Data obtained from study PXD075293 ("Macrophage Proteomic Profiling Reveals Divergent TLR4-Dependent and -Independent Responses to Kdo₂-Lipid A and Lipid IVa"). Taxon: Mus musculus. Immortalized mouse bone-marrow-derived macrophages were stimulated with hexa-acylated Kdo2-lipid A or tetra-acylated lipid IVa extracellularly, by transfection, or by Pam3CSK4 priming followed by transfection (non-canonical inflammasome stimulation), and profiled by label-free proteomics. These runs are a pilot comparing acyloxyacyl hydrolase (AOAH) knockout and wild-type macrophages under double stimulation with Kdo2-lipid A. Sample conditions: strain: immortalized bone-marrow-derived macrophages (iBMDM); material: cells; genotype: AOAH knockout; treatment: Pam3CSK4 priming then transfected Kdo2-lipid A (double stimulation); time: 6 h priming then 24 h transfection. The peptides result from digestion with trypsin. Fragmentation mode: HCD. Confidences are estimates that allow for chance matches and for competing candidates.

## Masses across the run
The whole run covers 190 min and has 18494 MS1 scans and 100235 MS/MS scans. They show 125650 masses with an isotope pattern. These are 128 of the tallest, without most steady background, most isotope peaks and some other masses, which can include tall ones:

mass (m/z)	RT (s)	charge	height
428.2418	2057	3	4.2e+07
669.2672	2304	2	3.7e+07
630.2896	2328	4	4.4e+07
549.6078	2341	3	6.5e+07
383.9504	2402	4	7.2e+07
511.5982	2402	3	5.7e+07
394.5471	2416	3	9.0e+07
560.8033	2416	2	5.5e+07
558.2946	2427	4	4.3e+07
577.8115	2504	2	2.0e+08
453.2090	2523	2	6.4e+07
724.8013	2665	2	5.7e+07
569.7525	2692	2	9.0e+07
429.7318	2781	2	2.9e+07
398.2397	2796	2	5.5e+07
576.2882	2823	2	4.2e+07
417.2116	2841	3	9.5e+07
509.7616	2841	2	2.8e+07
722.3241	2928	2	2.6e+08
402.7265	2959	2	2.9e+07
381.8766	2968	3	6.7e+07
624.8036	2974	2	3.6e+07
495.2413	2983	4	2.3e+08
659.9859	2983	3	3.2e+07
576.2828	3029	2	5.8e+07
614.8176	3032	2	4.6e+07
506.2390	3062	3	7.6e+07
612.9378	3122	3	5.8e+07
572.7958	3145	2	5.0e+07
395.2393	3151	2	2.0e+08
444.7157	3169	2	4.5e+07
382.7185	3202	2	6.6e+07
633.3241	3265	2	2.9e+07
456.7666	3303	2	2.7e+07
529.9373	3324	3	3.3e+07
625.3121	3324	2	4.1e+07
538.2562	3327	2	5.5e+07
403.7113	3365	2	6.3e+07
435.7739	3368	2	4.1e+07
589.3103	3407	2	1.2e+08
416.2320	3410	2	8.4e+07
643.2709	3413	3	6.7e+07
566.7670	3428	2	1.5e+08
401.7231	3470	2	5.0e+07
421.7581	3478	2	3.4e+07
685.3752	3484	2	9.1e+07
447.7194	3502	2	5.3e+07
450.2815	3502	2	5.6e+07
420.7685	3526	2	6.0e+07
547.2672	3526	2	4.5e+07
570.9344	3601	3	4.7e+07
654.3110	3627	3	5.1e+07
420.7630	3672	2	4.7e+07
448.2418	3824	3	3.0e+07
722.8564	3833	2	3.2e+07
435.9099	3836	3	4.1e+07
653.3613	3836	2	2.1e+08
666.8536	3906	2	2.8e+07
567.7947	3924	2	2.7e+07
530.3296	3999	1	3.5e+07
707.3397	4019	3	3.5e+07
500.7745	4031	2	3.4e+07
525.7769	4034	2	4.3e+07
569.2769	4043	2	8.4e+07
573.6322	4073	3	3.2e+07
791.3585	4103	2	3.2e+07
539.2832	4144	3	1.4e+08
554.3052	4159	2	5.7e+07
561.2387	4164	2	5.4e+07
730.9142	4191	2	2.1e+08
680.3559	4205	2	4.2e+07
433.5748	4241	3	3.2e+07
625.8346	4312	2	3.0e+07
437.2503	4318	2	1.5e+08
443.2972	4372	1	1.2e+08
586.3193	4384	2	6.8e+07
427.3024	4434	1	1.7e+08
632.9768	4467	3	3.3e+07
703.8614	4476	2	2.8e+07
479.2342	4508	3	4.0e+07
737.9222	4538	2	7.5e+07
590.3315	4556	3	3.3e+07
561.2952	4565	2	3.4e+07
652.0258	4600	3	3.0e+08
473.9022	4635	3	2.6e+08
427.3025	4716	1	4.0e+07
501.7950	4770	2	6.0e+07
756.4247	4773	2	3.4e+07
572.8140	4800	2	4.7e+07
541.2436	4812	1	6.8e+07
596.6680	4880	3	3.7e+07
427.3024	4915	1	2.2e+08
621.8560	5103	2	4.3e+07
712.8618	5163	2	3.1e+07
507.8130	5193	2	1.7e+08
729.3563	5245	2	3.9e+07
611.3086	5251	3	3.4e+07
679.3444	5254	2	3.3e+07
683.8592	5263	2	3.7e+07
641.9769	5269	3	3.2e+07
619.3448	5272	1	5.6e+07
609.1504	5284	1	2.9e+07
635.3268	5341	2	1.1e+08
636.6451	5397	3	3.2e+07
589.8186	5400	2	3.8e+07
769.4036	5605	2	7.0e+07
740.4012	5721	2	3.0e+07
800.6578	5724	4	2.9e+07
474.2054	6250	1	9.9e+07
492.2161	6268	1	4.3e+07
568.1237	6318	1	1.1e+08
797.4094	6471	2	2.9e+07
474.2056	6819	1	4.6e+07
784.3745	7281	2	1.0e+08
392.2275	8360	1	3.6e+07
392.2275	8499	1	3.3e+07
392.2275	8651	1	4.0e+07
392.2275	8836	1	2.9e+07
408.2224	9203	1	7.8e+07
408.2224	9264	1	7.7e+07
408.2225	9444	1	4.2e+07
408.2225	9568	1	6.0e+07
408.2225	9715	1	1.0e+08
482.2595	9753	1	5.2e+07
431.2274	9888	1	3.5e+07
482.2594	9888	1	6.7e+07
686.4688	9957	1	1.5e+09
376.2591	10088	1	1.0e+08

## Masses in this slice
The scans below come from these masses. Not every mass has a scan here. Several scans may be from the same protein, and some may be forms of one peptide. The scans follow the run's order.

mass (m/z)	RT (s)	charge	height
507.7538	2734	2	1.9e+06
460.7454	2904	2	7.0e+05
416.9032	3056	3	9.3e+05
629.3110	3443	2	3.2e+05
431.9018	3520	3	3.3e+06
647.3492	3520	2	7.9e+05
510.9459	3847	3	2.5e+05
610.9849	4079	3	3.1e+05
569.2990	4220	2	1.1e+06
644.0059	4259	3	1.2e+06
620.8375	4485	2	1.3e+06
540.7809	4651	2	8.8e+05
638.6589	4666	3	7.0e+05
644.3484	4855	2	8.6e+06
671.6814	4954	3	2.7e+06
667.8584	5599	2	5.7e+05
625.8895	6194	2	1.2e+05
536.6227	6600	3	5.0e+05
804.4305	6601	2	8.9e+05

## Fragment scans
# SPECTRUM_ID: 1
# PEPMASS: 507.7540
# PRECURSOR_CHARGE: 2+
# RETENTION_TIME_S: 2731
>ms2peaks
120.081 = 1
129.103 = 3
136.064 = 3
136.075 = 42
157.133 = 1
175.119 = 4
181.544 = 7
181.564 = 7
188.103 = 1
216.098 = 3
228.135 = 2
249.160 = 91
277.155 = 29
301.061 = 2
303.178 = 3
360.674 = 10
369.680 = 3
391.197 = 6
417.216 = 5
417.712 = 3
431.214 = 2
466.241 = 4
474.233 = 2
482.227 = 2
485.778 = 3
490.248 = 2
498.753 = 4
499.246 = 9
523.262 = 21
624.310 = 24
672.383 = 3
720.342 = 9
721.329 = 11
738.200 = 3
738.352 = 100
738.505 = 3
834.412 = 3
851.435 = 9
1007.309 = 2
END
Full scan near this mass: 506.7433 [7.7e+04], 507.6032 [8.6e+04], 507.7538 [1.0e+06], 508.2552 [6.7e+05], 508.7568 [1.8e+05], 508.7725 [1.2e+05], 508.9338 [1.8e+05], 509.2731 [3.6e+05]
Potential peptides:
1. YLNTGYQR, 0.99
Labelled peaks: 136.075 -> Imm-Y, 175.119 -> y1, 188.103 -> internal NT-CO, 216.098 -> internal NT, 228.135 -> internal LN, 249.160 -> a2, 277.155 -> b2, 303.178 -> y2, 360.674 -> y6-H2O^2, 369.680 -> y6^2, 391.197 -> b3, 417.216 -> y7-H2O^2, 417.712 -> y7-NH3^2, 466.241 -> y3, 474.233 -> b4-H2O, 498.753 -> parent-H2O^2, 499.246 -> parent-NH3^2, 523.262 -> y4, 624.310 -> y5, 720.342 -> y6-H2O, 721.329 -> y6-NH3, 738.352 -> y6, 834.412 -> y7-NH3, 851.435 -> y7

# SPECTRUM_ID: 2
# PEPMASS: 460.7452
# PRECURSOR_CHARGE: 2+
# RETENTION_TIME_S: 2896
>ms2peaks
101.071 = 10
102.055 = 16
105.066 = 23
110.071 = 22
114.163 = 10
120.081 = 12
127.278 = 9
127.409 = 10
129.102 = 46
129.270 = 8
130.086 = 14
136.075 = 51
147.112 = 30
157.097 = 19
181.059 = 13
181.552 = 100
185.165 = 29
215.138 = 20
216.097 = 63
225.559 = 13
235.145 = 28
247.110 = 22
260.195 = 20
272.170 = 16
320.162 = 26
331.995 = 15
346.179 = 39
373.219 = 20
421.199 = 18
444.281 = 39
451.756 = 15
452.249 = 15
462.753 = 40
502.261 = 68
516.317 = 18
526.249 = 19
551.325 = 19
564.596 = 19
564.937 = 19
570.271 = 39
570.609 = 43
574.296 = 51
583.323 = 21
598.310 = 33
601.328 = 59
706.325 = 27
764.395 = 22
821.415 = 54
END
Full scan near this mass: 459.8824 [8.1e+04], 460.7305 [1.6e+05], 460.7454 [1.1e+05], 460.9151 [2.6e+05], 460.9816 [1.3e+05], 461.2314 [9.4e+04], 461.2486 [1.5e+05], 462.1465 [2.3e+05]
Potential peptides:
1. VGYVETPR, 0.99
Labelled peaks: 102.055 -> Imm-E, 129.102 -> a2, 136.075 -> Imm-Y, 157.097 -> b2, 272.170 -> y2, 320.162 -> b3, 373.219 -> y3, 502.261 -> y4, 583.323 -> y5-H2O, 601.328 -> y5, 764.395 -> y6, 821.415 -> y7

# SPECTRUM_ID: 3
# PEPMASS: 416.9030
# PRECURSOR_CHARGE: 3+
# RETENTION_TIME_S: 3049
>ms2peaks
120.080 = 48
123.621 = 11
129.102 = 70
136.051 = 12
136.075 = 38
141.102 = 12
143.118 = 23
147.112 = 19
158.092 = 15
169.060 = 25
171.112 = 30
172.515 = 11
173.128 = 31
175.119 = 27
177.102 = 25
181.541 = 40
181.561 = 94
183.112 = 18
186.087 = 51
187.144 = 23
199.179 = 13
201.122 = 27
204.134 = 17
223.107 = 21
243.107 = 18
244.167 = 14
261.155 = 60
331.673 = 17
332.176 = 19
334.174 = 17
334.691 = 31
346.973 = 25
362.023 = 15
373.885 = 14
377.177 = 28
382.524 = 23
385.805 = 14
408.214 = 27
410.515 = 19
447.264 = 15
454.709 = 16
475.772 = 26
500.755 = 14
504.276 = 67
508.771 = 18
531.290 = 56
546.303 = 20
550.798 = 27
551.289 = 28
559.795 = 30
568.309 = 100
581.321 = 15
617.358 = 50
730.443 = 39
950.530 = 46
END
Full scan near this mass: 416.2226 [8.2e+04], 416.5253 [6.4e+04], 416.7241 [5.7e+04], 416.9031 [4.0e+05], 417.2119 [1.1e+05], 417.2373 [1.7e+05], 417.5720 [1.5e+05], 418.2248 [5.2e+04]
Potential peptides:
1. IGQGYLIK[+57.0215]DGK, 0.50
2. IGQGYLIKD[+57.0215]GK, 0.20
Same sequence; the site is what is uncertain.
Labelled peaks (best match): 129.102 -> y1-H2O, 136.075 -> Imm-Y, 143.118 -> a2, 147.112 -> y1, 171.112 -> b2, 204.134 -> y2, 243.107 -> internal GQG, 334.174 -> internal GYL, 447.264 -> y7^2, 475.772 -> y8^2, 504.276 -> y4, 531.290 -> y9-NH3^2, 559.795 -> y10-NH3^2, 568.309 -> y10^2, 617.358 -> y5, 730.443 -> y6, 950.530 -> y8

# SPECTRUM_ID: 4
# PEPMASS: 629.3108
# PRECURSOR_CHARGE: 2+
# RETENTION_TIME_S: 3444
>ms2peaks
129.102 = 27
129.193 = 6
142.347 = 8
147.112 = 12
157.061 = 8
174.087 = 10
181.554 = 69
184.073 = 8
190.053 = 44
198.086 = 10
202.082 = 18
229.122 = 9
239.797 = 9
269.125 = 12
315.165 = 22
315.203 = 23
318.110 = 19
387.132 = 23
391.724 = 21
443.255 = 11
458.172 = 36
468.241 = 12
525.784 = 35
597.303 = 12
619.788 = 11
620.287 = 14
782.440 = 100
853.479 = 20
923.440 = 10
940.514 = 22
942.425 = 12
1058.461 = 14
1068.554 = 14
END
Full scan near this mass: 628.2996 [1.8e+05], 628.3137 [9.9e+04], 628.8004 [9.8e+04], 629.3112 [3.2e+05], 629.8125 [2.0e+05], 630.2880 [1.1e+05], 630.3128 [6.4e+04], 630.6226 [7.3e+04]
Potential peptides:
1. [+42.0106]-M[+15.9949]QSAPLEQPAK, 0.99
Labelled peaks: 129.102 -> y1-H2O, 147.112 -> y1, 190.053 -> b1, 315.203 -> y3, 318.110 -> b2, 387.132 -> b3-H2O, 391.724 -> y7^2, 443.255 -> y4, 458.172 -> b4-H2O, 468.241 -> internal PLEQ, 525.784 -> y10-H2O^2, 782.440 -> y7, 853.479 -> y8, 940.514 -> y9, 1068.554 -> y10

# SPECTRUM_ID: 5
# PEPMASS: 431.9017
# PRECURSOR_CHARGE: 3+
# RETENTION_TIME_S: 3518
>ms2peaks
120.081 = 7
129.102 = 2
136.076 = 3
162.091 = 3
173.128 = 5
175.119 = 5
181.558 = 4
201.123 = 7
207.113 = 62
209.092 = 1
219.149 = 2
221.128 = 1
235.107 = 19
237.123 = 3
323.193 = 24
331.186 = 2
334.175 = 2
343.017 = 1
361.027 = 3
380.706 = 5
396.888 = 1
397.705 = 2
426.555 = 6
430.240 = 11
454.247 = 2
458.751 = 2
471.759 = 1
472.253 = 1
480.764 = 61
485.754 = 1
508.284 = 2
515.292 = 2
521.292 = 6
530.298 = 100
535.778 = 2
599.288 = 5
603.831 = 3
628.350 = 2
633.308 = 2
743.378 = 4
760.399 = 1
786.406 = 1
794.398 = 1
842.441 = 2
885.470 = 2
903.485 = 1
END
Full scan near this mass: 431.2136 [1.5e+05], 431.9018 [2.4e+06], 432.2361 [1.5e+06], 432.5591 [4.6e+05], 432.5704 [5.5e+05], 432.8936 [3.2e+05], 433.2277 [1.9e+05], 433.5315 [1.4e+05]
Potential peptides:
1. SFVTVDSNLRR, 0.99
Labelled peaks: 120.081 -> Imm-F, 173.128 -> internal VT-CO, 175.119 -> y1, 201.123 -> internal VT, 207.113 -> a2, 235.107 -> b2, 323.193 -> y5^2, 334.175 -> b3, 380.706 -> y6^2, 430.240 -> y7^2, 471.759 -> y8-H2O^2, 472.253 -> y8-NH3^2, 480.764 -> y8^2, 521.292 -> y9-H2O^2, 530.298 -> y9^2, 603.831 -> y10^2, 628.350 -> y5-NH3, 743.378 -> y6-NH3, 760.399 -> y6, 842.441 -> y7-NH3

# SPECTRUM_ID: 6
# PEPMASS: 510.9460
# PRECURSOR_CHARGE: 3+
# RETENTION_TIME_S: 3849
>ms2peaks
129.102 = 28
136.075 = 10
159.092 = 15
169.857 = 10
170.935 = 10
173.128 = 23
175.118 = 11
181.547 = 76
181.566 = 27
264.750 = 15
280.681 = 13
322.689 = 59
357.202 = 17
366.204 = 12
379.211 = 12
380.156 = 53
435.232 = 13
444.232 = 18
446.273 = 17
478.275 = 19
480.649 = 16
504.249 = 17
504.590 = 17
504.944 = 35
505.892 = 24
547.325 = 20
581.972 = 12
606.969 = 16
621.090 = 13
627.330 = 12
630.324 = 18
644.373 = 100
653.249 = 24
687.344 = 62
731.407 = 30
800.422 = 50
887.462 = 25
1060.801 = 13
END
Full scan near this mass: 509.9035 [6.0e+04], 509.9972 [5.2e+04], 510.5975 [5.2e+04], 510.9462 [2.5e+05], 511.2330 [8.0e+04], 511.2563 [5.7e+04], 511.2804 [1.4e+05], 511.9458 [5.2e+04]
Potential peptides:
1. SRDTGLGLSPTASLR, 0.99
Labelled peaks: 175.118 -> y1, 322.689 -> y6^2, 357.202 -> y7-H2O^2, 366.204 -> y7^2, 435.232 -> b9-H2O^2, 444.232 -> b9^2, 446.273 -> y4, 504.944 -> parent-H2O^3, 547.325 -> y5, 630.324 -> b6, 644.373 -> y6, 687.344 -> b7, 731.407 -> y7, 800.422 -> b8, 887.462 -> b9

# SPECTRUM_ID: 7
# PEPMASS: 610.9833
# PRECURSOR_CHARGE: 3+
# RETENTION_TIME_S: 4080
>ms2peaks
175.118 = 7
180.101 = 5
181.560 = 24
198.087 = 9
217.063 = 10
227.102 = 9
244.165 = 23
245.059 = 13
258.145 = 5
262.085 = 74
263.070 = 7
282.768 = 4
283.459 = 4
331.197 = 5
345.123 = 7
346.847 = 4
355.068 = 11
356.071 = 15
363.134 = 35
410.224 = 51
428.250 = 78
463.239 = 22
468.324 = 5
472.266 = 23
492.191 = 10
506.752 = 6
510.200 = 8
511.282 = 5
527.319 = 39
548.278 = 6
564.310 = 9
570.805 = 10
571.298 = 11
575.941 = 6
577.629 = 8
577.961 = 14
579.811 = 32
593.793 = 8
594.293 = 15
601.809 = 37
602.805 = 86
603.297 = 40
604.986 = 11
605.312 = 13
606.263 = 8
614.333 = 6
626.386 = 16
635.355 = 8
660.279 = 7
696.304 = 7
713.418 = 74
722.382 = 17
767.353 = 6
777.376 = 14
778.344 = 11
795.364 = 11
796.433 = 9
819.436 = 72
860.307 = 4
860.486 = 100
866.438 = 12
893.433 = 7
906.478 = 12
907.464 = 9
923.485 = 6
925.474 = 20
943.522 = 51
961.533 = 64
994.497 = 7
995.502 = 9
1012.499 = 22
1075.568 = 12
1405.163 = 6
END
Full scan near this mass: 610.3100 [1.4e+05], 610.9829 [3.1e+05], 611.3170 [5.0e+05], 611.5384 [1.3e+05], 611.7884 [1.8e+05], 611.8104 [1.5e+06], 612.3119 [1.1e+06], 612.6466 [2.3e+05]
Potential peptides:
1. KGITQGPNESPSAFLER, 0.90
Labelled peaks: 175.118 -> y1, 410.224 -> y7^2, 463.239 -> b9^2, 506.752 -> b10^2, 511.282 -> b5-NH3, 564.310 -> y4, 604.986 -> parent-H2O^3, 605.312 -> parent-NH3^3, 635.355 -> y5, 722.382 -> y6, 796.433 -> b8, 819.436 -> y7, 906.478 -> y8, 907.464 -> b9-H2O, 925.474 -> b9, 994.497 -> b10-H2O, 995.502 -> b10-H2O iso1, 1012.499 -> b10

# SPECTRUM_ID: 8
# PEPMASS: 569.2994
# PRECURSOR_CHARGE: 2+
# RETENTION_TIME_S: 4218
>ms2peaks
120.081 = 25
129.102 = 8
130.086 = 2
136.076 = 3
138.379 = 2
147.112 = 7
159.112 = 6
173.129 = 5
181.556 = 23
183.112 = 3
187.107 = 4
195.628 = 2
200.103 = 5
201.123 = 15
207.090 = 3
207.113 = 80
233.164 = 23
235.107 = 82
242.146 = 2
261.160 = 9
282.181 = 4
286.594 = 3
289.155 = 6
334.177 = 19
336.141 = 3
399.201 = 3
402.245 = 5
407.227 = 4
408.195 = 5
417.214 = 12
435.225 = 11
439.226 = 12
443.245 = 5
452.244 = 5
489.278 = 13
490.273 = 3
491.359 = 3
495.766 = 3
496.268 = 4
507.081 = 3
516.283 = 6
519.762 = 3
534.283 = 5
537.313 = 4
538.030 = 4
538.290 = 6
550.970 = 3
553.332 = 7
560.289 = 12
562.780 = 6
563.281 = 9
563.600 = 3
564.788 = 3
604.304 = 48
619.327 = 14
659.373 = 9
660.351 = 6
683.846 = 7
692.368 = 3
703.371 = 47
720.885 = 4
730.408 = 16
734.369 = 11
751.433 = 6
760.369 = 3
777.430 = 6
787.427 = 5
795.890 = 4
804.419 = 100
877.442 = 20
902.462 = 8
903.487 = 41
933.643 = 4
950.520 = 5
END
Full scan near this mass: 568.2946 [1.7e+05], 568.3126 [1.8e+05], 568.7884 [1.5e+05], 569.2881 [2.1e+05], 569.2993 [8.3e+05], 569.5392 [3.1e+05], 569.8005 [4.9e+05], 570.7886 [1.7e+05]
Compared with scan 5, this peptide measures about 156.10 Da lighter. Shared peaks include that scan's b2 and b3. Shifted by that mass, divided by the ion's charge: scan 5's y6 to 604.304 (y5 here), y9^2 to 452.244 (y8^2 here).
Potential peptides:
1. SFVTVDSNLR, 0.99
Labelled peaks: 120.081 -> Imm-F, 173.129 -> internal VT-CO, 183.112 -> internal VT-H2O, 201.123 -> internal VT, 207.113 -> a2, 235.107 -> b2, 334.177 -> b3, 402.245 -> y3, 407.227 -> a4, 417.214 -> b4-H2O, 435.225 -> b4, 443.245 -> y8-H2O^2, 452.244 -> y8^2, 489.278 -> y4, 516.283 -> b5-H2O, 560.289 -> parent-H2O^2, 604.304 -> y5, 703.371 -> y6, 804.419 -> y7, 903.487 -> y8

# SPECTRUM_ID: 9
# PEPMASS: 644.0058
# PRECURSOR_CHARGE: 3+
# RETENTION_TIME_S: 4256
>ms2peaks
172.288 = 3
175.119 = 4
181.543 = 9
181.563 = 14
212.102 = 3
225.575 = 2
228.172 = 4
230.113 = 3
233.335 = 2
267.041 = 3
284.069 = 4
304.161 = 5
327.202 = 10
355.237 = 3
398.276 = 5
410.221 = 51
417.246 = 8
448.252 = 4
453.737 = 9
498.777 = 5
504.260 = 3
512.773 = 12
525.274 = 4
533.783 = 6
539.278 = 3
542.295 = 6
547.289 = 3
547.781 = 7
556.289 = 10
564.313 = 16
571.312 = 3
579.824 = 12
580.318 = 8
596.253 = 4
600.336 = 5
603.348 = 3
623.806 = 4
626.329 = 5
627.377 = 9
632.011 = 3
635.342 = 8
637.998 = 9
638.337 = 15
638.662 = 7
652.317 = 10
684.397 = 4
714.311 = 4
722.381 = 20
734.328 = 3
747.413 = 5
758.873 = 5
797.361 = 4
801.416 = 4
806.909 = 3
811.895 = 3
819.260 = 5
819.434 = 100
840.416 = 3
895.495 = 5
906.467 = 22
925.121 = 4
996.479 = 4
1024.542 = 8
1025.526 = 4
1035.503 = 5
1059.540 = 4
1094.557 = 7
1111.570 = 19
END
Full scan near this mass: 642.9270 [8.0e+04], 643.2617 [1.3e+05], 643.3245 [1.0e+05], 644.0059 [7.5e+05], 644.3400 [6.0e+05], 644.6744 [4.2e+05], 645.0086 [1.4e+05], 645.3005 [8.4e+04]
Relative to scan 7, this peptide measures about 99.07 Da heavier. Shared peaks include that scan's y1, y4, y6, y7, y7^2 and y8. Shifted by that mass, divided by the ion's charge: that scan's b8 to 895.495 (b9 here), b9 to 1024.542 (b10 here), b9^2 to 512.773 (b10^2 here), b10 to 1111.570 (b11 here), b10^2 to 556.289 (b11^2 here).
Potential peptides:
1. VKGITQGPNESPSAFLER, 0.99
Labelled peaks: 175.119 -> y1, 212.102 -> internal PN, 228.172 -> b2, 230.113 -> internal TQ, 304.161 -> y2, 398.276 -> b4, 410.221 -> y7^2, 417.246 -> y3, 448.252 -> b9^2, 453.737 -> y8^2, 504.260 -> b10-NH3^2, 512.773 -> b10^2, 547.289 -> y4-NH3, 547.781 -> b11-NH3^2, 556.289 -> b11^2, 564.313 -> y4, 623.806 -> y11^2, 627.377 -> b6, 637.998 -> parent-H2O^3, 638.337 -> parent-H2O^3 iso1, 652.317 -> y12^2, 684.397 -> b7, 722.381 -> y6, 801.416 -> y7-H2O, 819.434 -> y7, 895.495 -> b9, 906.467 -> y8, 1024.542 -> b10, 1035.503 -> y9, 1111.570 -> b11

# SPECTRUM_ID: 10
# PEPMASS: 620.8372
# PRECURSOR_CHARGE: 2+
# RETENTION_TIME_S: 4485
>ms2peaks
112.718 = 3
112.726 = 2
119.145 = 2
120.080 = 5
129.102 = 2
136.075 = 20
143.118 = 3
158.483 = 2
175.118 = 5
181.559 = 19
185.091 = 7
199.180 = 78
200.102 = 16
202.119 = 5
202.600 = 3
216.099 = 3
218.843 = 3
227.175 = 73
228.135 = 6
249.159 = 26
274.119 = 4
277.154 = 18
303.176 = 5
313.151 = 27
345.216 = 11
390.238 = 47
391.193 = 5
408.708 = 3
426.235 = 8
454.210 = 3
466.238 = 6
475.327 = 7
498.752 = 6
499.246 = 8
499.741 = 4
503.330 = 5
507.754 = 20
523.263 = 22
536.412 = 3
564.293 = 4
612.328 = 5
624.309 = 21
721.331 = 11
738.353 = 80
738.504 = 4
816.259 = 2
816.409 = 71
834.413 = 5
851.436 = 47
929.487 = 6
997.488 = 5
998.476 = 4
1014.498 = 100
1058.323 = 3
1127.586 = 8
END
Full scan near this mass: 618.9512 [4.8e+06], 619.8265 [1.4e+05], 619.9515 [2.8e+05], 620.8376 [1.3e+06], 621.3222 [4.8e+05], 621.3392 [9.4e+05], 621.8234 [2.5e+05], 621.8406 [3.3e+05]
Against scan 1, the neutral mass is about 226.17 Da heavier. Shared peaks include that scan's y1, y2, y3, y4, y5, y6 and y7.
Potential peptides:
1. ILYLNTGYQR, 0.99
Labelled peaks: 136.075 -> Imm-Y, 175.118 -> y1, 199.180 -> a2, 216.099 -> internal NT, 227.175 -> b2, 228.135 -> internal LN, 249.159 -> internal LY-CO, 277.154 -> internal LY, 303.176 -> y2, 390.238 -> b3, 466.238 -> y3, 498.752 -> y8-H2O^2, 507.754 -> y8^2, 523.263 -> y4, 564.293 -> y9^2, 612.328 -> parent-NH3^2, 624.309 -> y5, 721.331 -> y6-NH3, 738.353 -> y6, 834.413 -> y7-NH3, 851.436 -> y7, 1014.498 -> y8, 1127.586 -> y9

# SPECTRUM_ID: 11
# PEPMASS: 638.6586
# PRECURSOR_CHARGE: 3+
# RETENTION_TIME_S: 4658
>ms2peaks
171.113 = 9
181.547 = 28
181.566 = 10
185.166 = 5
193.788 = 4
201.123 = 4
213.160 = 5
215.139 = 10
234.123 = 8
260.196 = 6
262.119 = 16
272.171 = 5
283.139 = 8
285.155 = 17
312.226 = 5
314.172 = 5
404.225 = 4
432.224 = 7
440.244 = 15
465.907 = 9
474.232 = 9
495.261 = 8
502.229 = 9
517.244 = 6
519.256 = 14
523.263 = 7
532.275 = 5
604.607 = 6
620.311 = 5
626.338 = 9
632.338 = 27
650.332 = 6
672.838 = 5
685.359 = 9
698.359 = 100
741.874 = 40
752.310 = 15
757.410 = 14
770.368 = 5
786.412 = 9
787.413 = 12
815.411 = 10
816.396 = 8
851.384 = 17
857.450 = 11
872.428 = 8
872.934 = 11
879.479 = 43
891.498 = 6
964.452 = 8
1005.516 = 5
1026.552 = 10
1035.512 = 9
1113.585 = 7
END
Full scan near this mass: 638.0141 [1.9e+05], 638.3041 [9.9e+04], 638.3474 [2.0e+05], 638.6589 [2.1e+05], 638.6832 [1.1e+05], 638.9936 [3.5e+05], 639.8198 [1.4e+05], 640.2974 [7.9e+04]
Potential peptides:
1. GLNFSPGQSFPASQAHLR, 0.90
Labelled peaks: 171.113 -> b2, 234.123 -> internal NF-CO, 262.119 -> internal NF, 283.139 -> internal PGQ, 285.155 -> b3, 432.224 -> b4, 440.244 -> y8^2, 502.229 -> b5-NH3, 517.244 -> internal PGQSF, 519.256 -> b5, 698.359 -> y13^2, 741.874 -> y14^2, 815.411 -> y15^2, 872.428 -> y16^2, 872.934 -> y16^2 iso1, 879.479 -> y8, 1026.552 -> y9, 1113.585 -> y10

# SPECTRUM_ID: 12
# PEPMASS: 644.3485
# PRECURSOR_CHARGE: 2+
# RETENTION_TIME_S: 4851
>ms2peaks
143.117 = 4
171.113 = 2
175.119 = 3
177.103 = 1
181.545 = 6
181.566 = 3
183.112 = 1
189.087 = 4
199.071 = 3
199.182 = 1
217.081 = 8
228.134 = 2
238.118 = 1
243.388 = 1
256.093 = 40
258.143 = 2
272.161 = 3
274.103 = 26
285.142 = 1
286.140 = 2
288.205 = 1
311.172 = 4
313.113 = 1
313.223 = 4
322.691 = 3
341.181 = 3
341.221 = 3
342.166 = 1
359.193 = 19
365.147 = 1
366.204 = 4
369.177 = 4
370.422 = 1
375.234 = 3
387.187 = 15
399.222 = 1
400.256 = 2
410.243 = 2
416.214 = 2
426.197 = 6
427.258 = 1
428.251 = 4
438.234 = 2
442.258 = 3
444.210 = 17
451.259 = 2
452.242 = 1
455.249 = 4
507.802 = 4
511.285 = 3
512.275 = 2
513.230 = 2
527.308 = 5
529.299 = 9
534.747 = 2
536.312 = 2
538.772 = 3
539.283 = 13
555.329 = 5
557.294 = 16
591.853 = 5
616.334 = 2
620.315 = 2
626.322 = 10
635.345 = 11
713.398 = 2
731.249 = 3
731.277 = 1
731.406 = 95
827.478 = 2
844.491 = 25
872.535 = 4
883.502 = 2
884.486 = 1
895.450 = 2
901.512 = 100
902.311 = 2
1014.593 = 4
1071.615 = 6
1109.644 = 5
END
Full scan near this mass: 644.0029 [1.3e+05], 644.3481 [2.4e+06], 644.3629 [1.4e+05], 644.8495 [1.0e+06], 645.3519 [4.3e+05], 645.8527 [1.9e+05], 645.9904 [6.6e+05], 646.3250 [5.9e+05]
Compared with scan 6, this peptide measures about 243.13 Da lighter. The peaks in common include scan 6's y1, y6^2, y7 and y7^2. Moved by the same mass: scan 6's b6 to 387.187 (b4 here), b7 to 444.210 (b5 here), b8 to 557.294 (b6 here).
Potential peptides:
1. DTGLGLSPTASLR, 0.99
Labelled peaks: 143.117 -> internal GL-CO, 171.113 -> internal GL, 175.119 -> y1, 189.087 -> a2, 199.071 -> b2-H2O, 217.081 -> b2, 228.134 -> internal GLG, 256.093 -> b3-H2O, 258.143 -> internal GLS, 272.161 -> internal TGL, 274.103 -> b3, 286.140 -> internal SPT, 288.205 -> y2, 322.691 -> y6^2, 341.221 -> internal GLGL, 359.193 -> a4, 366.204 -> y7^2, 369.177 -> b4-H2O, 375.234 -> y3, 387.187 -> b4, 399.222 -> internal LSPT, 416.214 -> a5, 426.197 -> b5-H2O, 442.258 -> y9-H2O^2, 444.210 -> b5, 451.259 -> y9^2, 507.802 -> y10^2, 527.308 -> y11-H2O^2, 529.299 -> a6, 536.312 -> y11^2, 539.283 -> b6-H2O, 557.294 -> b6, 626.322 -> b7-H2O, 635.345 -> parent-H2O^2, 713.398 -> y7-H2O, 731.406 -> y7, 844.491 -> y8, 883.502 -> y9-H2O, 884.486 -> y9-NH3, 895.450 -> b10-H2O, 901.512 -> y9, 1014.593 -> y10, 1071.615 -> y11

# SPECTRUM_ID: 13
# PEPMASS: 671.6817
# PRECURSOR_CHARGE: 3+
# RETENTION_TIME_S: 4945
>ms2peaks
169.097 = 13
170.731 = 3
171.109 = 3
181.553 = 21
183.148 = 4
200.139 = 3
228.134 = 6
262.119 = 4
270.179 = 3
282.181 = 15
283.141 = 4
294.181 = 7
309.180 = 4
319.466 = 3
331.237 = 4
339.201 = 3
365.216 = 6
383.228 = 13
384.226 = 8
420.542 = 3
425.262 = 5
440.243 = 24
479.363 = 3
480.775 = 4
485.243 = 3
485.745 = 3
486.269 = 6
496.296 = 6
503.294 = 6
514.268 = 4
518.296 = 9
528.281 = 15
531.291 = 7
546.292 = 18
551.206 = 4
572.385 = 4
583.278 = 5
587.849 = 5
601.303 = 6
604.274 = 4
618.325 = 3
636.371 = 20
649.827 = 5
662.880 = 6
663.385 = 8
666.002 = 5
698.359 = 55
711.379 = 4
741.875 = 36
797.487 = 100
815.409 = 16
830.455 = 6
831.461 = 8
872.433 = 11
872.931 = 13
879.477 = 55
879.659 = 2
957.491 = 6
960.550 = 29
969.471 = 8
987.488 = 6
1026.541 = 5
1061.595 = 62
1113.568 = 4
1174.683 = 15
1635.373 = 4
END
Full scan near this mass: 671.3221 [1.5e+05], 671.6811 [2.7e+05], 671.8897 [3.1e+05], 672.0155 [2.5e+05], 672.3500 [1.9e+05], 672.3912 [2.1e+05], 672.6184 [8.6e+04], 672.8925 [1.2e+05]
Relative to scan 11, this peptide measures about 99.07 Da heavier. Shared peaks include scan 11's y8, y8^2, y9, y10, y13^2, y14^2, y15^2 and y16^2. Moved by the same mass: scan 11's b2 to 270.179 (b3 here), b3 to 384.226 (b4 here), b4 to 531.291 (b5 here), b5 to 618.325 (b6 here).
Potential peptides:
1. VGLNFSPGQSFPASQAHLR, 0.99
Labelled peaks: 270.179 -> b3, 283.141 -> internal PGQ, 384.226 -> b4, 425.262 -> y3, 440.243 -> y8^2, 496.296 -> y4, 503.294 -> a5, 514.268 -> b5-NH3, 531.291 -> b5, 601.303 -> b6-NH3, 618.325 -> b6, 649.827 -> y12^2, 666.002 -> parent-NH3^3, 698.359 -> y13^2, 711.379 -> y6, 741.875 -> y14^2, 815.409 -> y15^2, 872.433 -> y16^2, 872.931 -> y16^2 iso1, 879.477 -> y8, 957.491 -> y18^2, 969.471 -> b10-H2O, 987.488 -> b10, 1026.541 -> y9, 1113.568 -> y10

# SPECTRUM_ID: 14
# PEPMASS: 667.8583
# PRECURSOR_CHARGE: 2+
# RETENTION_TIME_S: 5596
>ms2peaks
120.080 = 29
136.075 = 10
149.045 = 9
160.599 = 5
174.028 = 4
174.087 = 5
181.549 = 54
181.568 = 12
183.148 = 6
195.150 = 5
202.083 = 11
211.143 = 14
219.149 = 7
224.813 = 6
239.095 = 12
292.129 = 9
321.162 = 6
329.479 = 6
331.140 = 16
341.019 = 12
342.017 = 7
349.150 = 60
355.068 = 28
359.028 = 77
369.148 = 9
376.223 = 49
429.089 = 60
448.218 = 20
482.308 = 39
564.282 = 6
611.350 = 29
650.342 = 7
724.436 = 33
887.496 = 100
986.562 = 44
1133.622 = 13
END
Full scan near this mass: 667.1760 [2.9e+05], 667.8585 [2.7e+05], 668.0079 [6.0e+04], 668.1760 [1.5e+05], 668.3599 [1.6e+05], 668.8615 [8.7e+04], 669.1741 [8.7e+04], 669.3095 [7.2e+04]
Potential peptides:
1. NSFVYLEPLPR, 0.99
Labelled peaks: 120.080 -> Imm-F, 136.075 -> Imm-Y, 174.087 -> a2, 183.148 -> internal PL-CO, 202.083 -> b2, 211.143 -> internal PL, 331.140 -> b3-H2O, 349.150 -> b3, 376.223 -> internal VYL, 448.218 -> b4, 482.308 -> y4, 611.350 -> y5, 724.436 -> y6, 887.496 -> y7, 986.562 -> y8

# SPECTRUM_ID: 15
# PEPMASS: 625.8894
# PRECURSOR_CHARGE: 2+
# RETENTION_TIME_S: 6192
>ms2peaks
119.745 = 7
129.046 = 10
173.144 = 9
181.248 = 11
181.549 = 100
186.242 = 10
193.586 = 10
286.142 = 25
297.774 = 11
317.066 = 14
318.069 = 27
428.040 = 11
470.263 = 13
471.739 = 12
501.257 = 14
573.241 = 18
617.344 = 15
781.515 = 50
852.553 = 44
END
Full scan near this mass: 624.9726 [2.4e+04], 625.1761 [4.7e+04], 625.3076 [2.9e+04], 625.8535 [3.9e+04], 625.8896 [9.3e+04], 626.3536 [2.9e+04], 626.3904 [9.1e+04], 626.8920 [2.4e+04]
Potential peptides:
1. GDIIAPLITPLK, 0.85
Labelled peaks: 286.142 -> b3, 470.263 -> b5, 781.515 -> y7, 852.553 -> y8

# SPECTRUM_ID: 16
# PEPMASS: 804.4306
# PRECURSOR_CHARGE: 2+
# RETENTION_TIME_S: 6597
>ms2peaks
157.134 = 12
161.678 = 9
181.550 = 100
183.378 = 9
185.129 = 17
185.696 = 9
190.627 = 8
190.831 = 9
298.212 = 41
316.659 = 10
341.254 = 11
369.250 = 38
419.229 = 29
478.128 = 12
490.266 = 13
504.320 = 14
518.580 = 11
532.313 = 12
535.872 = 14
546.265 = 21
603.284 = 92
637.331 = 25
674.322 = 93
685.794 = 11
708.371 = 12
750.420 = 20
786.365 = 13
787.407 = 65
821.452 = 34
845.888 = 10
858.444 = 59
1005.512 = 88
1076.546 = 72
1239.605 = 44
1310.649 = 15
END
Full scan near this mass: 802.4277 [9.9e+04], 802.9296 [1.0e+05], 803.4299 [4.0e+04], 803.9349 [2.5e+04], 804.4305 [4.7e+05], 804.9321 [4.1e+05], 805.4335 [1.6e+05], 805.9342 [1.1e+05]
Potential peptides:
1. ALLAYAFALAGNQER, 0.99
Labelled peaks: 157.134 -> a2, 185.129 -> b2, 298.212 -> b3, 341.254 -> a4, 369.250 -> b4, 419.229 -> internal LAYA, 504.320 -> a5, 532.313 -> b5, 546.265 -> y4, 603.284 -> y5, 674.322 -> y6, 750.420 -> b7, 787.407 -> y7, 821.452 -> b8, 858.444 -> y8, 1005.512 -> y9, 1076.546 -> y10, 1239.605 -> y11, 1310.649 -> y12

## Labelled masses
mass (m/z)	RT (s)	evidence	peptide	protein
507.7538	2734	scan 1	YLNTGYQR	A2M of Bos taurus, a contaminant
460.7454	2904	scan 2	VGYVETPR	Rpl3
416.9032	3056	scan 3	IGQGYLIK[+57.0215]DGK (only a guess)	Rpl3, if the peptide is right
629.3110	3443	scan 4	[+42.0106]-M[+15.9949]QSAPLEQPAK	Samhd1
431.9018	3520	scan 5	SFVTVDSNLRR	A2M of Bos taurus, a contaminant
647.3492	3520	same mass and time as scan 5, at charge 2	SFVTVDSNLRR	A2M of Bos taurus, a contaminant
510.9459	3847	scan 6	SRDTGLGLSPTASLR	A2M of Bos taurus, a contaminant
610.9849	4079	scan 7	KGITQGPNESPSAFLER	Gag-Pol polyprotein (A0A7S8ZXC7)
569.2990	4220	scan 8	SFVTVDSNLR	A2M of Bos taurus, a contaminant
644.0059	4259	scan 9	VKGITQGPNESPSAFLER	Gag-Pol polyprotein (A0A7S8ZXC7)
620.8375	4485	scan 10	ILYLNTGYQR	A2M of Bos taurus, a contaminant
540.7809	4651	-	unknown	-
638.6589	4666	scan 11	GLNFSPGQSFPASQAHLR	A2M of Bos taurus, a contaminant
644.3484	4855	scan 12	DTGLGLSPTASLR	A2M of Bos taurus, a contaminant
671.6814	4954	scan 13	VGLNFSPGQSFPASQAHLR	A2M of Bos taurus, a contaminant
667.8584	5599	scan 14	NSFVYLEPLPR	A2M of Bos taurus, a contaminant
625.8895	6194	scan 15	GDIIAPLITPLK	Samhd1
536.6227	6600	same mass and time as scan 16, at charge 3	ALLAYAFALAGNQER	A2M of Bos taurus, a contaminant
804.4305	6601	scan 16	ALLAYAFALAGNQER	A2M of Bos taurus, a contaminant

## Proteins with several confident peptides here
- Scans 1, 5, 6, 8, 10, 11, 12, 13, 14 and 16: 10 peptides of Alpha-2-macroglobulin (A2M, Q7SIH1, Bos taurus), a common contaminant. These scans cover residues 351-361, 456-466, 568-586, 775-789, 1042-1051 and 1185-1199 of its 1510 residues.
- Scans 4 and 15: 2 peptides of Deoxynucleoside triphosphate triphosphohydrolase SAMHD1 (Samhd1, Q60710). These scans cover residues 32-42 and 626-637 of its 658 residues.
- Scans 7 and 9: 2 peptides of Gag-Pol polyprotein (A0A7S8ZXC7). These scans cover residues 353-370 of its 1734 residues.